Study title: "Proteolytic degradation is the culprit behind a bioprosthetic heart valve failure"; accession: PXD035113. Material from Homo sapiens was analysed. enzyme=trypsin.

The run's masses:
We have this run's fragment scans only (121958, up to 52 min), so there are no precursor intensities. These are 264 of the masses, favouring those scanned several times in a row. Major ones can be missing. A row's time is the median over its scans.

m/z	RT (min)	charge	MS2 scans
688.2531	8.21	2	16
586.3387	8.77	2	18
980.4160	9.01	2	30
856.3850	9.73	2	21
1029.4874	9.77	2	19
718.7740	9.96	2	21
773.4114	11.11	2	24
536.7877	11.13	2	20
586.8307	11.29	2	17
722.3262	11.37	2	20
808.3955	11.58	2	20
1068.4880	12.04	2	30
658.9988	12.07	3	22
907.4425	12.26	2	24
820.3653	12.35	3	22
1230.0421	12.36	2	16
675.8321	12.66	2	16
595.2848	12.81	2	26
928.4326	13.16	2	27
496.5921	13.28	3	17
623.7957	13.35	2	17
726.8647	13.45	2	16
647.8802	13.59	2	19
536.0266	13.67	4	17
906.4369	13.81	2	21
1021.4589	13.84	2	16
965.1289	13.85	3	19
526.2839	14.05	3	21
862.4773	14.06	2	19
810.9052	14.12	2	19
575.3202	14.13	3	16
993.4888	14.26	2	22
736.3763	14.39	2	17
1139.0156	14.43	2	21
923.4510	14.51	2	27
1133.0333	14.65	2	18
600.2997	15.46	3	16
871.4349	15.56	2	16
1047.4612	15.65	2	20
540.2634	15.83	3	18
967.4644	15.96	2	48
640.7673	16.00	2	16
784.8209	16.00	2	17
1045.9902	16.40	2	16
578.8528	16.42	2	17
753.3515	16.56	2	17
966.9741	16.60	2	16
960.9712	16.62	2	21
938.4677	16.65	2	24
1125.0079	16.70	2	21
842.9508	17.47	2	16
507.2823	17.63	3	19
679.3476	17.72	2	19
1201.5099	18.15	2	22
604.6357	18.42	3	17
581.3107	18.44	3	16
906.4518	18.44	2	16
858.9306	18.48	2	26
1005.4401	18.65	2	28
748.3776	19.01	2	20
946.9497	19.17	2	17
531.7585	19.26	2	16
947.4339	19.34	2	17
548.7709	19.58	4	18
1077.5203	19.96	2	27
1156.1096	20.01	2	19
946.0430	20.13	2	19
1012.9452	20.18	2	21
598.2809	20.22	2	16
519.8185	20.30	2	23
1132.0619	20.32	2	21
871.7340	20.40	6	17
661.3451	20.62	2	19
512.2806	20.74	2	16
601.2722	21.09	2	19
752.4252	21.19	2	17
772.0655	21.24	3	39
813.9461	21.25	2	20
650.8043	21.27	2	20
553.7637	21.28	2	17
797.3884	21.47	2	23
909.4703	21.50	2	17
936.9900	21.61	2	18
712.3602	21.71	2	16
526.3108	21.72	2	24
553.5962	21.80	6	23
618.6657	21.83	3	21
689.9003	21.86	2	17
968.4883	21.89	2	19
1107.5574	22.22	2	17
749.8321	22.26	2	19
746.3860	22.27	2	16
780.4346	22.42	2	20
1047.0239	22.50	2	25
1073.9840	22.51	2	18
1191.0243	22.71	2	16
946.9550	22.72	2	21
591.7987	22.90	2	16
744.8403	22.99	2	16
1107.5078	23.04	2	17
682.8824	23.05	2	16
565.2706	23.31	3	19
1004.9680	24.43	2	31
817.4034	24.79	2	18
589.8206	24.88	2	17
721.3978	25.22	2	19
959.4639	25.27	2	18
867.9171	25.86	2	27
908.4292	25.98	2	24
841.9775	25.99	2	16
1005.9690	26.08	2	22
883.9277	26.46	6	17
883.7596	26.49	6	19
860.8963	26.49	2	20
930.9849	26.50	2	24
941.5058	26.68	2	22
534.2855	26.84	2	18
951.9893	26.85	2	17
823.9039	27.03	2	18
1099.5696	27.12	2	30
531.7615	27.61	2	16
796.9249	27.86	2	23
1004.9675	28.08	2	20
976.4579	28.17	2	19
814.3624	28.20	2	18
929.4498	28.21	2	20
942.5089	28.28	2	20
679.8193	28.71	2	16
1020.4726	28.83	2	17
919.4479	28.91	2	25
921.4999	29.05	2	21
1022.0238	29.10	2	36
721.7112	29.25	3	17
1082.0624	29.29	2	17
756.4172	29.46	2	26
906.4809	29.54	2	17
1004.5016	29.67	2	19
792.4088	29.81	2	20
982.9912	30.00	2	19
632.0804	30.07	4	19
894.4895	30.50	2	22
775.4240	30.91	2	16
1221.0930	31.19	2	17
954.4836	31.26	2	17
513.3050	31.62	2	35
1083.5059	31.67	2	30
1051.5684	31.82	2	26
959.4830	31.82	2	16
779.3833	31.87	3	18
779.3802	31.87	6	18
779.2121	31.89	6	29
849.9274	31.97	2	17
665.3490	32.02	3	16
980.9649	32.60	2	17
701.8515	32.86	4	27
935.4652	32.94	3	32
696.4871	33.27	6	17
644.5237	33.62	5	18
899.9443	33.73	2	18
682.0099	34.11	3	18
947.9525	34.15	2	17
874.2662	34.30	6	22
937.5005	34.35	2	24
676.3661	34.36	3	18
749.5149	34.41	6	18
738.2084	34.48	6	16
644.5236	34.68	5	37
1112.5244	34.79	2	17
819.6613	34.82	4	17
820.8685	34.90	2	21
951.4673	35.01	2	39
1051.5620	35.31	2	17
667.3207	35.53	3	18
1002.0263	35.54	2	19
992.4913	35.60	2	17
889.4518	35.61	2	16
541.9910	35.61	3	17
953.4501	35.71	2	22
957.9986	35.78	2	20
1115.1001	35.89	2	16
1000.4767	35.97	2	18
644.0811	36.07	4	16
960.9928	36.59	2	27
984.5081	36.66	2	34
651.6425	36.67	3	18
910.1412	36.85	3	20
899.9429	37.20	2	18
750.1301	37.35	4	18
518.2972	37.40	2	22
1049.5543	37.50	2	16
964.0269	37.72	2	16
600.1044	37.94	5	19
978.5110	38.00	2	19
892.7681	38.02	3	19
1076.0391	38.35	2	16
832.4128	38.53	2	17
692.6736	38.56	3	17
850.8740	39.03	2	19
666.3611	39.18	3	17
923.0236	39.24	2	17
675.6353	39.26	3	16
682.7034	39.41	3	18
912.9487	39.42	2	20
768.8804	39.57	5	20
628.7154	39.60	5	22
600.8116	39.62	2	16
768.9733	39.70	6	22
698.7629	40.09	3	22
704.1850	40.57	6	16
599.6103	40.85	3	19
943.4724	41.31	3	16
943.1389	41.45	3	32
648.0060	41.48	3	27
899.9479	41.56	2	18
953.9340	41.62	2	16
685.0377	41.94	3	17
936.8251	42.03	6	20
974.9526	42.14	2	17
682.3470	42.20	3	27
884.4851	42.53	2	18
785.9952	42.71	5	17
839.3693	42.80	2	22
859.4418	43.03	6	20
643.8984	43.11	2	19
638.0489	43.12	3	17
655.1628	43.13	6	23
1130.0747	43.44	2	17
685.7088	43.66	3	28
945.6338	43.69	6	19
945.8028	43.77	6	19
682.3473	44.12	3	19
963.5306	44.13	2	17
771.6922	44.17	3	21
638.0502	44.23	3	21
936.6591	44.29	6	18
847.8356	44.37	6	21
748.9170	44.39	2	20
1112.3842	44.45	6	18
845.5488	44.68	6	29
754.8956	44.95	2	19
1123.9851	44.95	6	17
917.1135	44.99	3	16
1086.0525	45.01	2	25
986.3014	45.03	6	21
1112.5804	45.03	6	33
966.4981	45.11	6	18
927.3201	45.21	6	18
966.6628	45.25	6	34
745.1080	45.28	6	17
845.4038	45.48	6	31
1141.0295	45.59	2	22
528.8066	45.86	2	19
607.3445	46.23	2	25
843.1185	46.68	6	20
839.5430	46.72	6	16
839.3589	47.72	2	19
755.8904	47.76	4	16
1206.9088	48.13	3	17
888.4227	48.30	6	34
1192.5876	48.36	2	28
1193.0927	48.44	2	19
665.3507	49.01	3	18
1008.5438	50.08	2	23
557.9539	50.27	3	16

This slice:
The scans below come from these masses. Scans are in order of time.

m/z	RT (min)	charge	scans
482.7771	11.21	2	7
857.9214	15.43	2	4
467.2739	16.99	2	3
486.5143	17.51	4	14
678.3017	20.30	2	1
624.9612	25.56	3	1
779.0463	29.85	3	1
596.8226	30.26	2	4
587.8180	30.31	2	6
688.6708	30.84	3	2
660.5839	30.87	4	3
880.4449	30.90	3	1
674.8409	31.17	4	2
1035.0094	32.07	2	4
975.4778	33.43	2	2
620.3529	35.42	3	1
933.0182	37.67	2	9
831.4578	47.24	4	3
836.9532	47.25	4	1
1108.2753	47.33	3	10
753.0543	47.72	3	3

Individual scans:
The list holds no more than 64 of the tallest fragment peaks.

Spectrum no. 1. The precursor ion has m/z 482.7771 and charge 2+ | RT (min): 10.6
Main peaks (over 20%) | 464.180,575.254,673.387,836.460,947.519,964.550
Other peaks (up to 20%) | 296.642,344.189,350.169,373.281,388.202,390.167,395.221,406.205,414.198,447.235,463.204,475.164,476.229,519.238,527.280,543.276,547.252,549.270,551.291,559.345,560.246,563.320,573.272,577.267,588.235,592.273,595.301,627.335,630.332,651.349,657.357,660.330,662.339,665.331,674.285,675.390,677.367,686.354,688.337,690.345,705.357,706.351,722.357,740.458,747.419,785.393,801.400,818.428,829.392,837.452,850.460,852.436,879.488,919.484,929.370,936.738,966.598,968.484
Explained peaks: y3 +LLK at 373.281 | y4 +E[+57.0215] at 559.345 | y5 +N at 673.387 | y6 +Y at 836.460 | b3 +KYN at 406.205 | b4 +E[+57.0215] at 592.273 | b4^2+ at 296.642 | b5 +L at 705.357 | b3-H2O at 388.202 | b5-NH3 at 688.337 | parent at 964.550 | internal NE[+57.0215]L at 414.198 | internal YNE[+57.0215] at 464.180 | internal NE[+57.0215]LL at 527.280
Likeliest peptide: KYNE[+57.0215]LLK, 90%

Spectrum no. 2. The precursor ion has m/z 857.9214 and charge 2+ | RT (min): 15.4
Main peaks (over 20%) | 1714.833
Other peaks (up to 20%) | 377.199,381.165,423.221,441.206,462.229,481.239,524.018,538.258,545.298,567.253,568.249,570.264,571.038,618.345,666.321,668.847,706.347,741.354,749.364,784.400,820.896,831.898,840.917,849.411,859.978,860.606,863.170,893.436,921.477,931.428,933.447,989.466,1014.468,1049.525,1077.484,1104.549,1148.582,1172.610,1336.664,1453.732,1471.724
Explained peaks: y5 at 570.264 | y7 +TL at 784.400 | y8 +H at 921.477 | y10 +GA at 1049.525 | y11 +V at 1148.582 | y13 +HW at 1471.724 | b3 +GWH at 381.165 | b4 +W at 567.253 | b5 +V at 666.321 | b8 +GAH at 931.428 | y13-H2O at 1453.732 | y14-NH3^2+ at 820.896 | b9-H2O at 1014.468 | parent-NH3^2+ at 849.411 | parent at 1714.833
Likeliest peptide: GWHWVGAHTLGHNSR, 99%

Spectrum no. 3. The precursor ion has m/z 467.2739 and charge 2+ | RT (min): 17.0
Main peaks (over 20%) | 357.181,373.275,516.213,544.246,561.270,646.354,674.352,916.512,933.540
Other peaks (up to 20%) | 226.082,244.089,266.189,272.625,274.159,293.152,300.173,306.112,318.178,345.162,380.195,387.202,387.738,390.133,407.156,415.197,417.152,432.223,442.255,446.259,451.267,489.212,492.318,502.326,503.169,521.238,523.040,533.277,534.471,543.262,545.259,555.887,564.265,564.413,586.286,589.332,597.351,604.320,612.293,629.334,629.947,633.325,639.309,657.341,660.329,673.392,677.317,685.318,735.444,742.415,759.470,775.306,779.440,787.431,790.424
Relative to scan 1, this peptide measures about 31.01 Da lighter. Recurring here: scan 1's y3. Shifted by that mass: that scan's b4 to 561.270, b5 to 674.352.
Explained peaks: y3 +LLK at 373.275 | y4 +E at 502.326 | y6 +YN at 779.440 | b2 +[+26.0157]-KY at 318.178 | b3 +N at 432.223 | b4 +E at 561.270 | b5 +L at 674.352 | b6 +L at 787.431 | b2-H2O at 300.173 | b3-NH3 at 415.197 | b4-H2O at 543.262 | b4-NH3 at 544.246 | b4-NH3^2+ at 272.625 | a5 at 646.354 | parent at 933.540 | internal YNE at 407.156
Likeliest peptide: [+26.0157]-KYNELLK, 60%

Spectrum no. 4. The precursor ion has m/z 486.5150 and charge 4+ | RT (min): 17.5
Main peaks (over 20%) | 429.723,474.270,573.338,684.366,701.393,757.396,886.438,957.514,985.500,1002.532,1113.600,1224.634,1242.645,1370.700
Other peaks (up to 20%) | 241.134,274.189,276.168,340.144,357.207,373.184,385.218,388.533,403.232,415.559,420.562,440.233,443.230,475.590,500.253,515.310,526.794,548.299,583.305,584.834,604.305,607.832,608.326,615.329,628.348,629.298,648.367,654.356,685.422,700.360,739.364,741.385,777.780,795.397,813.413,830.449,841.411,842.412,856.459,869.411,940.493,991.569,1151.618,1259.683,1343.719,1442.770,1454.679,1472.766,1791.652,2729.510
Explained peaks: y2 +VR at 274.189 | y3 +E at 403.232 | y4 +A at 474.270 | y5 +V at 573.338 | y6 +Q at 701.393 | y7 +E at 830.449 | b3 +TRD at 373.184 | b6 +RLD at 757.396 | b7 +E at 886.438 | b8 +V at 985.500 | b9 +K at 1113.600 | b10 +E at 1242.645 | b11 +Q at 1370.700 | y3-H2O at 385.218 | y6-NH3 at 684.366 | y7-NH3 at 813.413 | b2-NH3 at 241.134 | b7-NH3 at 869.411 | b9-H2O^2+ at 548.299 | b10-H2O at 1224.634 | a8 at 957.514
Likeliest peptide: TRDRLDEVKEQVAEVR, 99%

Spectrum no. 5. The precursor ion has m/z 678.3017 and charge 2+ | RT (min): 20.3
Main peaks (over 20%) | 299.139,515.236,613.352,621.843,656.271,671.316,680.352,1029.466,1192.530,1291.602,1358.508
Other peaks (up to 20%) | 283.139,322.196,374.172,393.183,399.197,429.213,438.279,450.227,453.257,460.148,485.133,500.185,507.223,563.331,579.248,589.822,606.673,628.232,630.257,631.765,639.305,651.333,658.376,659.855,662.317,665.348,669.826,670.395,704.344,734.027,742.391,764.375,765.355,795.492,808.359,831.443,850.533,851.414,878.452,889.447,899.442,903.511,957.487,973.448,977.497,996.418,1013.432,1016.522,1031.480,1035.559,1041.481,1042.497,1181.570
Explained peaks: y4 at 613.352 | y5 +E at 742.391 | y6^2+ +D at 429.213 | y8 +GD at 1029.466 | y8^2+ at 515.236 | y9 +Y at 1192.530 | a2 at 299.139
Likeliest peptide: YYGDDEKYFR, 99%

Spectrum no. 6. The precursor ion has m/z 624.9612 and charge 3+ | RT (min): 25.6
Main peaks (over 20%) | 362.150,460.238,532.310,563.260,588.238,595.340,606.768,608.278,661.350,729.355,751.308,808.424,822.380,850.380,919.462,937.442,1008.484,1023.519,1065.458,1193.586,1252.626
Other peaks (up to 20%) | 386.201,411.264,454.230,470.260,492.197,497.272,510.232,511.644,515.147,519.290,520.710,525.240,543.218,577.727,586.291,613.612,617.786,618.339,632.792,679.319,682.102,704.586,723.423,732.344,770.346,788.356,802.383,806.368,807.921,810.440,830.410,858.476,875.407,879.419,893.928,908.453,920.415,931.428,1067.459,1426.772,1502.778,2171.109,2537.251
Explained peaks: y6 at 532.310 | y7 +E at 661.350 | y8 +F at 808.424 | y10 +SQ at 1023.519 | y13^2+ +D[+57.0215]YV at 729.355 | y16^2+ +SGR at 879.419 | b5 at 588.238 | b6 +Y at 751.308 | b7 +V at 850.380 | b9 +SQ at 1065.458 | b10^2+ +F at 606.768 | y9-NH3 at 919.462 | y9-NH3^2+ at 460.238 | a7 at 822.380
Likeliest peptide: DSGRD[+57.0215]YVSQFEGSALGK, 55% or [+57.0215]-DSGRDYVSQFEGSALGK, 20% or D[+57.0215]SGRDYVSQFEGSALGK, 10%
These differ only in where the modification sits.

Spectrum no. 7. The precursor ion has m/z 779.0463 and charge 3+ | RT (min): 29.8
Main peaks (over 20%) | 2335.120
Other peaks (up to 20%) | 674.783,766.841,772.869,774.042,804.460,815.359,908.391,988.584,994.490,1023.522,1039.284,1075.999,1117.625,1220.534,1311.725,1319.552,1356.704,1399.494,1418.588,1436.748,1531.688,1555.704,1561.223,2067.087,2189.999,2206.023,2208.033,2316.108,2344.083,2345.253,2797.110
Explained peaks: y7 at 804.460 | y9 +AL at 988.584 | y10 +E at 1117.625 | y12 +GH at 1311.725 | b13 at 1418.588 | b14 +L at 1531.688 | y20-NH3 at 2189.999 | parent at 2335.120
Likeliest peptide: KGDT[-18.0106]FSC[+57.0215]M[+15.9949]VGHEALPLAFTQK, 15% or KGDTFS[-18.0106]C[+57.0215]M[+15.9949]VGHEALPLAFTQK, 10% or KGD[-18.0106]TFSC[+57.0215]M[+15.9949]VGHEALPLAFTQK, 10%
These differ only in where the modification sits.

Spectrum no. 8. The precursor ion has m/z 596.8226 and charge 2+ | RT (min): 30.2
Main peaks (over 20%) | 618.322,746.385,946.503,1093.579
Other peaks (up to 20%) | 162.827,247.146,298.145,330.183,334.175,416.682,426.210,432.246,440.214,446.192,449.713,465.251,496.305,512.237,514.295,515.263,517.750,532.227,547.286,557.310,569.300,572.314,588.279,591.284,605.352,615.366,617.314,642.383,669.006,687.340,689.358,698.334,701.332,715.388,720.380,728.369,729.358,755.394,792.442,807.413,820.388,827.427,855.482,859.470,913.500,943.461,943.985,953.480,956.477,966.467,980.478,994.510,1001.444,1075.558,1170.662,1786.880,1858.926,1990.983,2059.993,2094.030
Explained peaks: y4 at 432.246 | y5 +W at 618.322 | y6 +Q at 746.385 | y7 +L at 859.470 | y8 +S at 946.503 | y9 +F at 1093.579 | y9^2+ at 547.286 | b2 +VF at 247.146 | b3 +S at 334.175 | y6-H2O at 728.369 | y6-NH3 at 729.358 | y9-H2O at 1075.558 | b5-H2O at 557.310 | internal SLQW at 515.263
Likeliest peptide: VFSLQWGEVK, 99%

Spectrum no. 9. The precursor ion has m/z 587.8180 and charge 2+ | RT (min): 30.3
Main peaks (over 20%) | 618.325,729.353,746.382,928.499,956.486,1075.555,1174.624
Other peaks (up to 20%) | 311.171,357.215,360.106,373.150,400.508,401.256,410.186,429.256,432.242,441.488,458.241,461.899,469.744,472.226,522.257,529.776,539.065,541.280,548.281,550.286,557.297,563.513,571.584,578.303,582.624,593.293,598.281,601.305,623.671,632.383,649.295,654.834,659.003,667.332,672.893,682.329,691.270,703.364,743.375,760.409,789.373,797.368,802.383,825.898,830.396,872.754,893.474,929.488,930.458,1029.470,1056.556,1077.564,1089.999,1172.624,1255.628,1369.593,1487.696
Against scan 8, the neutral mass is about 18.01 Da lighter. Shared peaks include scan 8's y4, y5 and y6. Moved by the same mass: that scan's y8 to 928.499, y9 to 1075.555.
Explained peaks: y4 at 432.242 | y5 +W at 618.325 | y6 +Q at 746.382 | y8 +S[-18.0106]L at 928.499 | y9 +F at 1075.555 | b4 at 429.256 | b6 +QW at 743.375 | y3-H2O at 357.215 | y5-NH3 at 601.305 | y6-NH3 at 729.353 | y9-NH3^2+ at 529.776 | a4 at 401.256 | parent at 1174.624 | internal S[-18.0106]LQ at 311.171 | internal WGE at 373.150 | internal FS[-18.0106]LQ at 458.241
Likeliest peptide: VFS[-18.0106]LQWGEVK, 90%

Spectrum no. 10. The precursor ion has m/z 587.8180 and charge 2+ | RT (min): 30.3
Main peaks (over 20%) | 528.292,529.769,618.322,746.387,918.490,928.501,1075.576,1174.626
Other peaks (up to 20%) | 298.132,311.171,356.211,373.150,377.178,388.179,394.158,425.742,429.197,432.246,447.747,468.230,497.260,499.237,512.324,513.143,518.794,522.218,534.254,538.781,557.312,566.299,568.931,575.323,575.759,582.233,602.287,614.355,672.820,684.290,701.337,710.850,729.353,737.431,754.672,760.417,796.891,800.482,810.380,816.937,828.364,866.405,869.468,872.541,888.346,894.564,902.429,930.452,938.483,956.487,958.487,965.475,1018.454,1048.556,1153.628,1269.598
Same precursor as scan 9 and at about the same time. Shared peaks include that scan's y4, y5, y6, y8 and y9.
Explained peaks: y4 at 432.246 | y5 +W at 618.322 | y6 +Q at 746.387 | y8 +S[-18.0106]L at 928.501 | y9 +F at 1075.576 | b5 at 557.312 | y6-NH3 at 729.353 | y9-NH3^2+ at 529.769 | parent at 1174.626 | internal S[-18.0106]LQ at 311.171 | internal WGE at 373.150
Likeliest peptide: VFS[-18.0106]LQWGEVK, 90%

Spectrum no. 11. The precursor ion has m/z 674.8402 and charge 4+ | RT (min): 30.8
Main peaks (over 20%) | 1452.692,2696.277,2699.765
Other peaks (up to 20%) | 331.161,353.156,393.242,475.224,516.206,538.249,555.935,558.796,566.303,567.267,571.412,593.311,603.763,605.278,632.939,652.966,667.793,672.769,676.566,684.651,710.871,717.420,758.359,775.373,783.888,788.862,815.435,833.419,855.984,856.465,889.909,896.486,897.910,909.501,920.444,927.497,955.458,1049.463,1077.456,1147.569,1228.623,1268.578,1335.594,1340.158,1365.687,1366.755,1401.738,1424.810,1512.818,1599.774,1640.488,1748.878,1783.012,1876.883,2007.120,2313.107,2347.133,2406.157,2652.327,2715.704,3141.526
Explained peaks: y6 at 717.420 | y14 at 1748.878 | b8 at 1077.456 | b9^2+ +E at 603.763 | b10^2+ +Q at 667.793 | b12^2+ +IE at 788.862 | b14^2+ +AF at 897.910
Likeliest peptide: NFRTEHYEEQIEAFK[+57.0215]SIIQEK, 40%

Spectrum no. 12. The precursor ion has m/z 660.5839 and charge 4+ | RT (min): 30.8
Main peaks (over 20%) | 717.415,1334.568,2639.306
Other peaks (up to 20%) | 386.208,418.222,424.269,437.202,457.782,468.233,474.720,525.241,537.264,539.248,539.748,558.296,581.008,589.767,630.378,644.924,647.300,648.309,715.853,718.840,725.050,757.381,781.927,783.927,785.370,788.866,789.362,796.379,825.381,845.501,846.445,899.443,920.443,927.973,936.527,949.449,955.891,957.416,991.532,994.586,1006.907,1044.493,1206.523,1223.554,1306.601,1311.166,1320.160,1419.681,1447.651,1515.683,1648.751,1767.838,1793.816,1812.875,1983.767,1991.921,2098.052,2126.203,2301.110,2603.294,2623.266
Explained peaks: y5 at 630.378 | y6 +S at 717.415 | y7 +K at 845.501 | y13^2+ at 781.927 | y14^2+ +E at 846.445 | y15^2+ +Y at 927.973 | b3 +NFR at 418.222 | b5 +TE at 648.309 | b6 +H at 785.370 | b7^2+ +Y at 474.720 | b8^2+ +E at 539.248 | b9 +E at 1206.523 | b10 +Q at 1334.568 | b11 +I at 1447.651 | b12^2+ +E at 788.866 | y3-H2O at 386.208 | b16-H2O at 1991.921 | parent^2+ at 1320.160 | parent at 2639.306
Likeliest peptide: NFRTEHYEEQIEAFKSIIQEK, 99%

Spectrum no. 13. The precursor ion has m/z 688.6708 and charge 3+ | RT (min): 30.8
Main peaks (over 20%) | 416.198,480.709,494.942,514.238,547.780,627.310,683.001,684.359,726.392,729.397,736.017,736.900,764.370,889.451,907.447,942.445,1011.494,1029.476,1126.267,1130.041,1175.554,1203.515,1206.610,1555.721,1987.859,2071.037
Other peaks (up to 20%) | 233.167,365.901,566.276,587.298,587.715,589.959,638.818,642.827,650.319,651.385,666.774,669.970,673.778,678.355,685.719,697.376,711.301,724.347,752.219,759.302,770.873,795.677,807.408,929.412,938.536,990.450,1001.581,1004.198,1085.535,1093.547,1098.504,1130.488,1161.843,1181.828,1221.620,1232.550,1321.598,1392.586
Explained peaks: y4 at 514.238 | y5 +L at 627.310 | y6 +V at 726.392 | y7 +Y at 889.451 | y9 +GF at 1093.547 | y10 +L at 1206.610 | b7 at 711.301 | b11 at 1175.554 | b12-NH3 at 1321.598 | parent-NH3^3+ at 683.001
Likeliest peptide: GSSVHQDFLGFYVLDSHR, 90%

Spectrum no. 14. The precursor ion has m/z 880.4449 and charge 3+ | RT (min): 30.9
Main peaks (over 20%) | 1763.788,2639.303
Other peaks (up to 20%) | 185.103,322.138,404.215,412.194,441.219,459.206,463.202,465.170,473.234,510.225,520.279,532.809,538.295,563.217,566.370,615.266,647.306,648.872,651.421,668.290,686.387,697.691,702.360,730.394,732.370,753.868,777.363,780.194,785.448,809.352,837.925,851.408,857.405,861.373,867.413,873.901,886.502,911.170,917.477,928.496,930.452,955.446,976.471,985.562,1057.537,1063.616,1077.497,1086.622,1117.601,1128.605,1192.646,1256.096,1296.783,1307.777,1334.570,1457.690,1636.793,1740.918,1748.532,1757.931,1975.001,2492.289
Explained peaks: y3 +QEK at 404.215 | y9 at 1063.616 | y10 +E at 1192.646 | b10 at 1334.570 | y14-NH3^2+ at 837.925 | y16-NH3 at 1975.001 | parent at 2639.303
Likeliest peptide: NFRTEHYEEQIEAFKSIIQEK, 60%

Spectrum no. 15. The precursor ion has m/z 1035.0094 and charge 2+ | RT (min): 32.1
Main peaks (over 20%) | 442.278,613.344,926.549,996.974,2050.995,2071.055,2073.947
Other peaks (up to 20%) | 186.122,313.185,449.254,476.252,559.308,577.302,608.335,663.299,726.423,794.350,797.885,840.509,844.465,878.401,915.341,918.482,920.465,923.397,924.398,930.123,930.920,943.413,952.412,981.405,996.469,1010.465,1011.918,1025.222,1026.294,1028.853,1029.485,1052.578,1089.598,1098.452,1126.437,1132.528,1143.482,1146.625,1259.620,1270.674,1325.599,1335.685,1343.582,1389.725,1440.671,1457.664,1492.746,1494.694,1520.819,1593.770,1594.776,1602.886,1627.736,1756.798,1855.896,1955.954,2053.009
Explained peaks: y4 at 442.278 | y6 +GN at 613.344 | y7 +I at 726.423 | y9 +SL at 926.549 | y10 +Y at 1089.598 | y11 +G at 1146.625 | y13 +NE at 1389.725 | y14 +C at 1492.746 | y15 +T at 1593.770 | y16 +Y at 1756.798 | y17 +V at 1855.896 | b3 +NVV at 313.185 | b4 +Y at 476.252 | b5 +T at 577.302 | b7 +CN at 794.350 | b8 +E at 923.397 | b10 +GY at 1143.482 | b12 +SL at 1343.582 | b15 +IGN at 1627.736 | b10-NH3 at 1126.437 | b12-H2O at 1325.599 | a2 at 186.122
Likeliest peptide: NVVYTCNEGYSLIGNPVAR, 99%

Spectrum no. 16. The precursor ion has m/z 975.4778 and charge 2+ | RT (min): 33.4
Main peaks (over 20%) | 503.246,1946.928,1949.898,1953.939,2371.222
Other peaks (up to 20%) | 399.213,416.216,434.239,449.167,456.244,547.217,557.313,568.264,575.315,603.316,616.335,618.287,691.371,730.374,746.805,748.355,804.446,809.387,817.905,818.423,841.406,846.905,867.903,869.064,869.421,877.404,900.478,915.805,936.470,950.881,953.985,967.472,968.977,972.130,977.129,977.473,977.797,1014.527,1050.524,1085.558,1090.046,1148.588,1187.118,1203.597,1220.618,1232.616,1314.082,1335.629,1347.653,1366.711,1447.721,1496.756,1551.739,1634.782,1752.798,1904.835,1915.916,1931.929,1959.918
Explained peaks: y4 at 416.216 | y5 +S at 503.246 | y6 +I at 616.335 | y7 +N at 730.374 | y9 +GI at 900.478 | y10 +N at 1014.527 | y11 +A at 1085.558 | y12 +F at 1232.616 | y13 +D at 1347.653 | y15 +GF at 1551.739 | b5 at 456.244 | b6 +F at 603.316 | b14 at 1447.721 | y17-NH3^2+ at 867.903 | a6 at 575.315 | internal EGFD at 449.167
Likeliest peptide: VVAEGFDFANGINISPDGK, 90%

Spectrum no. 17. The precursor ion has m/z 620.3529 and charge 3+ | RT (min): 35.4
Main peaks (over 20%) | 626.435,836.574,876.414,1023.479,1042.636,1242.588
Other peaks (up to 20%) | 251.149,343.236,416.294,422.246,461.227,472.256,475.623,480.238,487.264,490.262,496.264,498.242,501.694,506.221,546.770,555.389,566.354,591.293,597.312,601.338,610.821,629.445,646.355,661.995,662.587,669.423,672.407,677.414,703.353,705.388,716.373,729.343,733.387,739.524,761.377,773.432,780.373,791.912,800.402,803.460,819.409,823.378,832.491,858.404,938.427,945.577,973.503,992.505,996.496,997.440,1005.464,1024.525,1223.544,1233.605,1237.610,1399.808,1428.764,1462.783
Explained peaks: y3 +LKR at 416.294 | y5 +PL at 626.435 | y6 +L at 739.524 | y7 +P at 836.574 | y12^2+ at 677.414 | b4 at 506.221 | b8 at 876.414 | b9 +F at 1023.479 | b11 +PL at 1233.605 | b8-H2O at 858.404 | b9-H2O at 1005.464
Likeliest peptide: FN[+0.9840]DKLAEGFPLPLLKR, 85%

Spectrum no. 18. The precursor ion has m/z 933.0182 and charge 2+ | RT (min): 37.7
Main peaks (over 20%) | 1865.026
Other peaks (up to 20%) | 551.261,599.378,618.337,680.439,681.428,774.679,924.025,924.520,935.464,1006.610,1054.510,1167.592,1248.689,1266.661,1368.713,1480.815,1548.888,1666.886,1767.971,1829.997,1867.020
Explained peaks: y8 at 1054.510 | y9 +L at 1167.592 | y10 +V at 1266.661 | y14 at 1666.886 | b6 at 599.378 | b11 at 1248.689 | b7-H2O at 680.439 | parent at 1865.026
Likeliest peptide: VVSVLTVLH[+57.0215]QDWLNGK, 30% or VVSVLTVLHQD[+57.0215]WLNGK, 10%
These differ only in where the modification sits.

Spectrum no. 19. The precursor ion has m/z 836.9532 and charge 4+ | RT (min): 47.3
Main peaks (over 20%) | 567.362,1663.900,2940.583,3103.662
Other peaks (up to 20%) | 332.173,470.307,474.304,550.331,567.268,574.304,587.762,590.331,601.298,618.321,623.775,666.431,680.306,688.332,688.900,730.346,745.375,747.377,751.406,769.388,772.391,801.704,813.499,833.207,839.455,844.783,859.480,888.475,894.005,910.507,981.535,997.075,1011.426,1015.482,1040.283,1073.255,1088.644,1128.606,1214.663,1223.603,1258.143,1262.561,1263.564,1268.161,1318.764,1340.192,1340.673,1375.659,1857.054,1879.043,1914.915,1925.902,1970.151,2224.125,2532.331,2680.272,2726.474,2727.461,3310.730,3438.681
Explained peaks: y4 at 470.307 | y5 +P at 567.362 | y6 +V at 666.431 | y7 +F at 813.499 | y16 at 1857.054 | y17 +L at 1970.151 | y23^3+ at 859.480 | y24 +E[+21.9819] at 2727.461 | y26 +NV at 2940.583 | y27 +Y at 3103.662 | b5 at 618.321 | b11 at 1262.561 | b12 +L at 1375.659 | b22 at 2532.331 | b23^2+ +F at 1340.192 | y5-NH3 at 550.331 | y8-H2O at 910.507 | b5-NH3 at 601.298 | b9-NH3 at 1011.426 | b22-NH3^2+ at 1258.143 | a5 at 590.331
Likeliest peptide: QLYNVEATSYALLALLQLKDFDFVPPVVR and a sodium ion in place of a proton (+21.982 Da), position not fixed by the fragments, 40%

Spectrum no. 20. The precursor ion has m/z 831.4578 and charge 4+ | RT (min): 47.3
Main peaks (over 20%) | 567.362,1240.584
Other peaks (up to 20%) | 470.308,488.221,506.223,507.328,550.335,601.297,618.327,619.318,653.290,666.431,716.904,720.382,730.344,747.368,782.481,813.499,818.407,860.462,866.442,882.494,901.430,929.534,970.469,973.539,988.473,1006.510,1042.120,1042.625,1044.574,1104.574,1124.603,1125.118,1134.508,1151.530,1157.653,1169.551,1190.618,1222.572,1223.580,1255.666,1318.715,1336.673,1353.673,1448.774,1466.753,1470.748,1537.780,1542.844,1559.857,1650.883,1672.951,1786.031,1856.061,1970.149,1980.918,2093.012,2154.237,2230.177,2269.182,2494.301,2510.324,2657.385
Explained peaks: y4 at 470.308 | y5 +P at 567.362 | y6 +V at 666.431 | y7 +F at 813.499 | y10 +DFD at 1190.618 | y11 +K at 1318.715 | y13 +QL at 1559.857 | y14 +L at 1672.951 | y15 +L at 1786.031 | y17 +LA at 1970.149 | y18^2+ +L at 1042.120 | y26^3+ at 973.539 | b5 at 618.327 | b6 +E at 747.368 | b7 +A at 818.407 | b10 +TSY at 1169.551 | b11 +A at 1240.584 | b12 +L at 1353.673 | b13 +L at 1466.753 | b14 +A at 1537.780 | b15 +L at 1650.883 | b22 at 2510.324 | b22^2+ at 1255.666 | b23 +F at 2657.385 | y5-NH3 at 550.335 | y13-NH3 at 1542.844 | b5-NH3 at 601.297 | b6-NH3 at 730.344 | b9-H2O at 988.473 | b10-H2O at 1151.530 | b11-H2O at 1222.572 | internal YNVE at 506.223 | y18^2+ M+1 at 1042.625
Likeliest peptide: QLYNVEATSYALLALLQLKDFDFVPPVVR, 99%

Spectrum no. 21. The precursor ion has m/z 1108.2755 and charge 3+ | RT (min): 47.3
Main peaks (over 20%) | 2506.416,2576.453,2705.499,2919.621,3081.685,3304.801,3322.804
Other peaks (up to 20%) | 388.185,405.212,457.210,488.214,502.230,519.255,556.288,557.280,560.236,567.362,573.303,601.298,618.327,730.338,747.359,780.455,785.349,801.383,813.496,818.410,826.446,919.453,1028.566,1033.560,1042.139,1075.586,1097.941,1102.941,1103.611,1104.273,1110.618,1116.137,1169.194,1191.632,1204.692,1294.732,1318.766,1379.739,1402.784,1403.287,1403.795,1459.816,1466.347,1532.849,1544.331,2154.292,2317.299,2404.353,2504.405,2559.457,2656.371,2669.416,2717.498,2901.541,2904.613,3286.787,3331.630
The same neutral mass as scan 20, in a different charge state and at about the same time. Shared peaks include that scan's b5, b6, b7, y5, y7 and y18^2+.
Explained peaks: y5 at 567.362 | y7 +FV at 813.496 | y9 +FD at 1075.586 | y18^2+ at 1042.139 | y19 +A at 2154.292 | y20 +Y at 2317.299 | y21 +S at 2404.353 | y23 +AT at 2576.453 | y24 +E at 2705.499 | y25^2+ +V at 1402.784 | y26^2+ +N at 1459.816 | y27 +Y at 3081.685 | b3 +QLY at 405.212 | b4 +N at 519.255 | b5 +V at 618.327 | b6 +E at 747.359 | b7 +A at 818.410 | b8 +T at 919.453 | y23-NH3 at 2559.457 | y26-NH3 at 2901.541 | y27-NH3^2+ at 1532.849 | b3-NH3 at 388.185 | b4-NH3 at 502.230 | b5-NH3 at 601.298 | b6-NH3 at 730.338 | b7-NH3 at 801.383 | parent at 3322.804 | y25^2+ M+1 at 1403.287 | y25^2+ M+2 at 1403.795
Likeliest peptide: QLYNVEATSYALLALLQLKDFDFVPPVVR, 90%

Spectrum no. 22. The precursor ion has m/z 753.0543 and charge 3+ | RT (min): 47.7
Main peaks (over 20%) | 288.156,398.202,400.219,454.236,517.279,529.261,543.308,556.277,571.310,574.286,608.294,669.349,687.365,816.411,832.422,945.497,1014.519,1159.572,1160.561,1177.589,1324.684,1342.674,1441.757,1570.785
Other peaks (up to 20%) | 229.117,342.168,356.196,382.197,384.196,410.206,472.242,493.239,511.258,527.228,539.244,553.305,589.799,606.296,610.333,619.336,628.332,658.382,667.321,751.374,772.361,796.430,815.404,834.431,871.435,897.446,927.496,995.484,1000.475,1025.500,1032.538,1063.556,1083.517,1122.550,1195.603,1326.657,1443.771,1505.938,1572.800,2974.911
Explained peaks: y3 +PAT at 288.156 | y6 +GTQ at 574.286 | y7 +L at 687.365 | y8 +E at 816.411 | y14 at 1572.800 | b5 at 472.242 | b6 +V at 571.310 | b8 +NF at 832.422 | b10 +LS at 1032.538 | b11 +Y at 1195.603 | b12 +F at 1342.674 | b14 +VE at 1570.785 | y4-H2O at 398.202 | y6-H2O at 556.277 | b5-H2O at 454.236 | b6-H2O at 553.305 | b9-H2O at 927.496 | b10-H2O at 1014.519 | b11-H2O at 1177.589 | internal VE at 229.117 | internal LGTQ at 400.219 | internal YFV at 410.206 | internal FLSY at 511.258
Likeliest peptide: AGTELVNFLSYFVELGTQPAT, 99%

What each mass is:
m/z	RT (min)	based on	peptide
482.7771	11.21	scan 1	KYNE[+57.0215]LLK
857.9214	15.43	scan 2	GWHWVGAHTLGHNSR
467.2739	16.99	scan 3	[+26.0157]-KYNELLK (uncertain)
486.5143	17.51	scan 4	TRDRLDEVKEQVAEVR
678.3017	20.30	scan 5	YYGDDEKYFR
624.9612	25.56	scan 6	DSGRD[+57.0215]YVSQFEGSALGK (site uncertain)
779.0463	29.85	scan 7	KGDT[-18.0106]FSC[+57.0215]M[+15.9949]VGHEALPLAFTQK (only a guess)
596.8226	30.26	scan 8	VFSLQWGEVK
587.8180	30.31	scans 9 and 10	VFS[-18.0106]LQWGEVK
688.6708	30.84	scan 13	GSSVHQDFLGFYVLDSHR
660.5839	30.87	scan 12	NFRTEHYEEQIEAFKSIIQEK
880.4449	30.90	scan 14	NFRTEHYEEQIEAFKSIIQEK (uncertain)
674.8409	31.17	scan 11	NFRTEHYEEQIEAFK[+57.0215]SIIQEK (only a guess)
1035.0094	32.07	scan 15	NVVYTCNEGYSLIGNPVAR
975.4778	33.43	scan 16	VVAEGFDFANGINISPDGK
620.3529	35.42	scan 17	FN[+0.9840]DKLAEGFPLPLLKR
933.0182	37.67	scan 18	VVSVLTVLH[+57.0215]QDWLNGK (only a guess)
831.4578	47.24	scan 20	QLYNVEATSYALLALLQLKDFDFVPPVVR
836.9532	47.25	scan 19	QLYNVEATSYALLALLQLKDFDFVPPVVR with a sodium ion in place of a proton (+21.982 Da); the site is not settled (only a guess)
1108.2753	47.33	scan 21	QLYNVEATSYALLALLQLKDFDFVPPVVR
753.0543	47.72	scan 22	AGTELVNFLSYFVELGTQPAT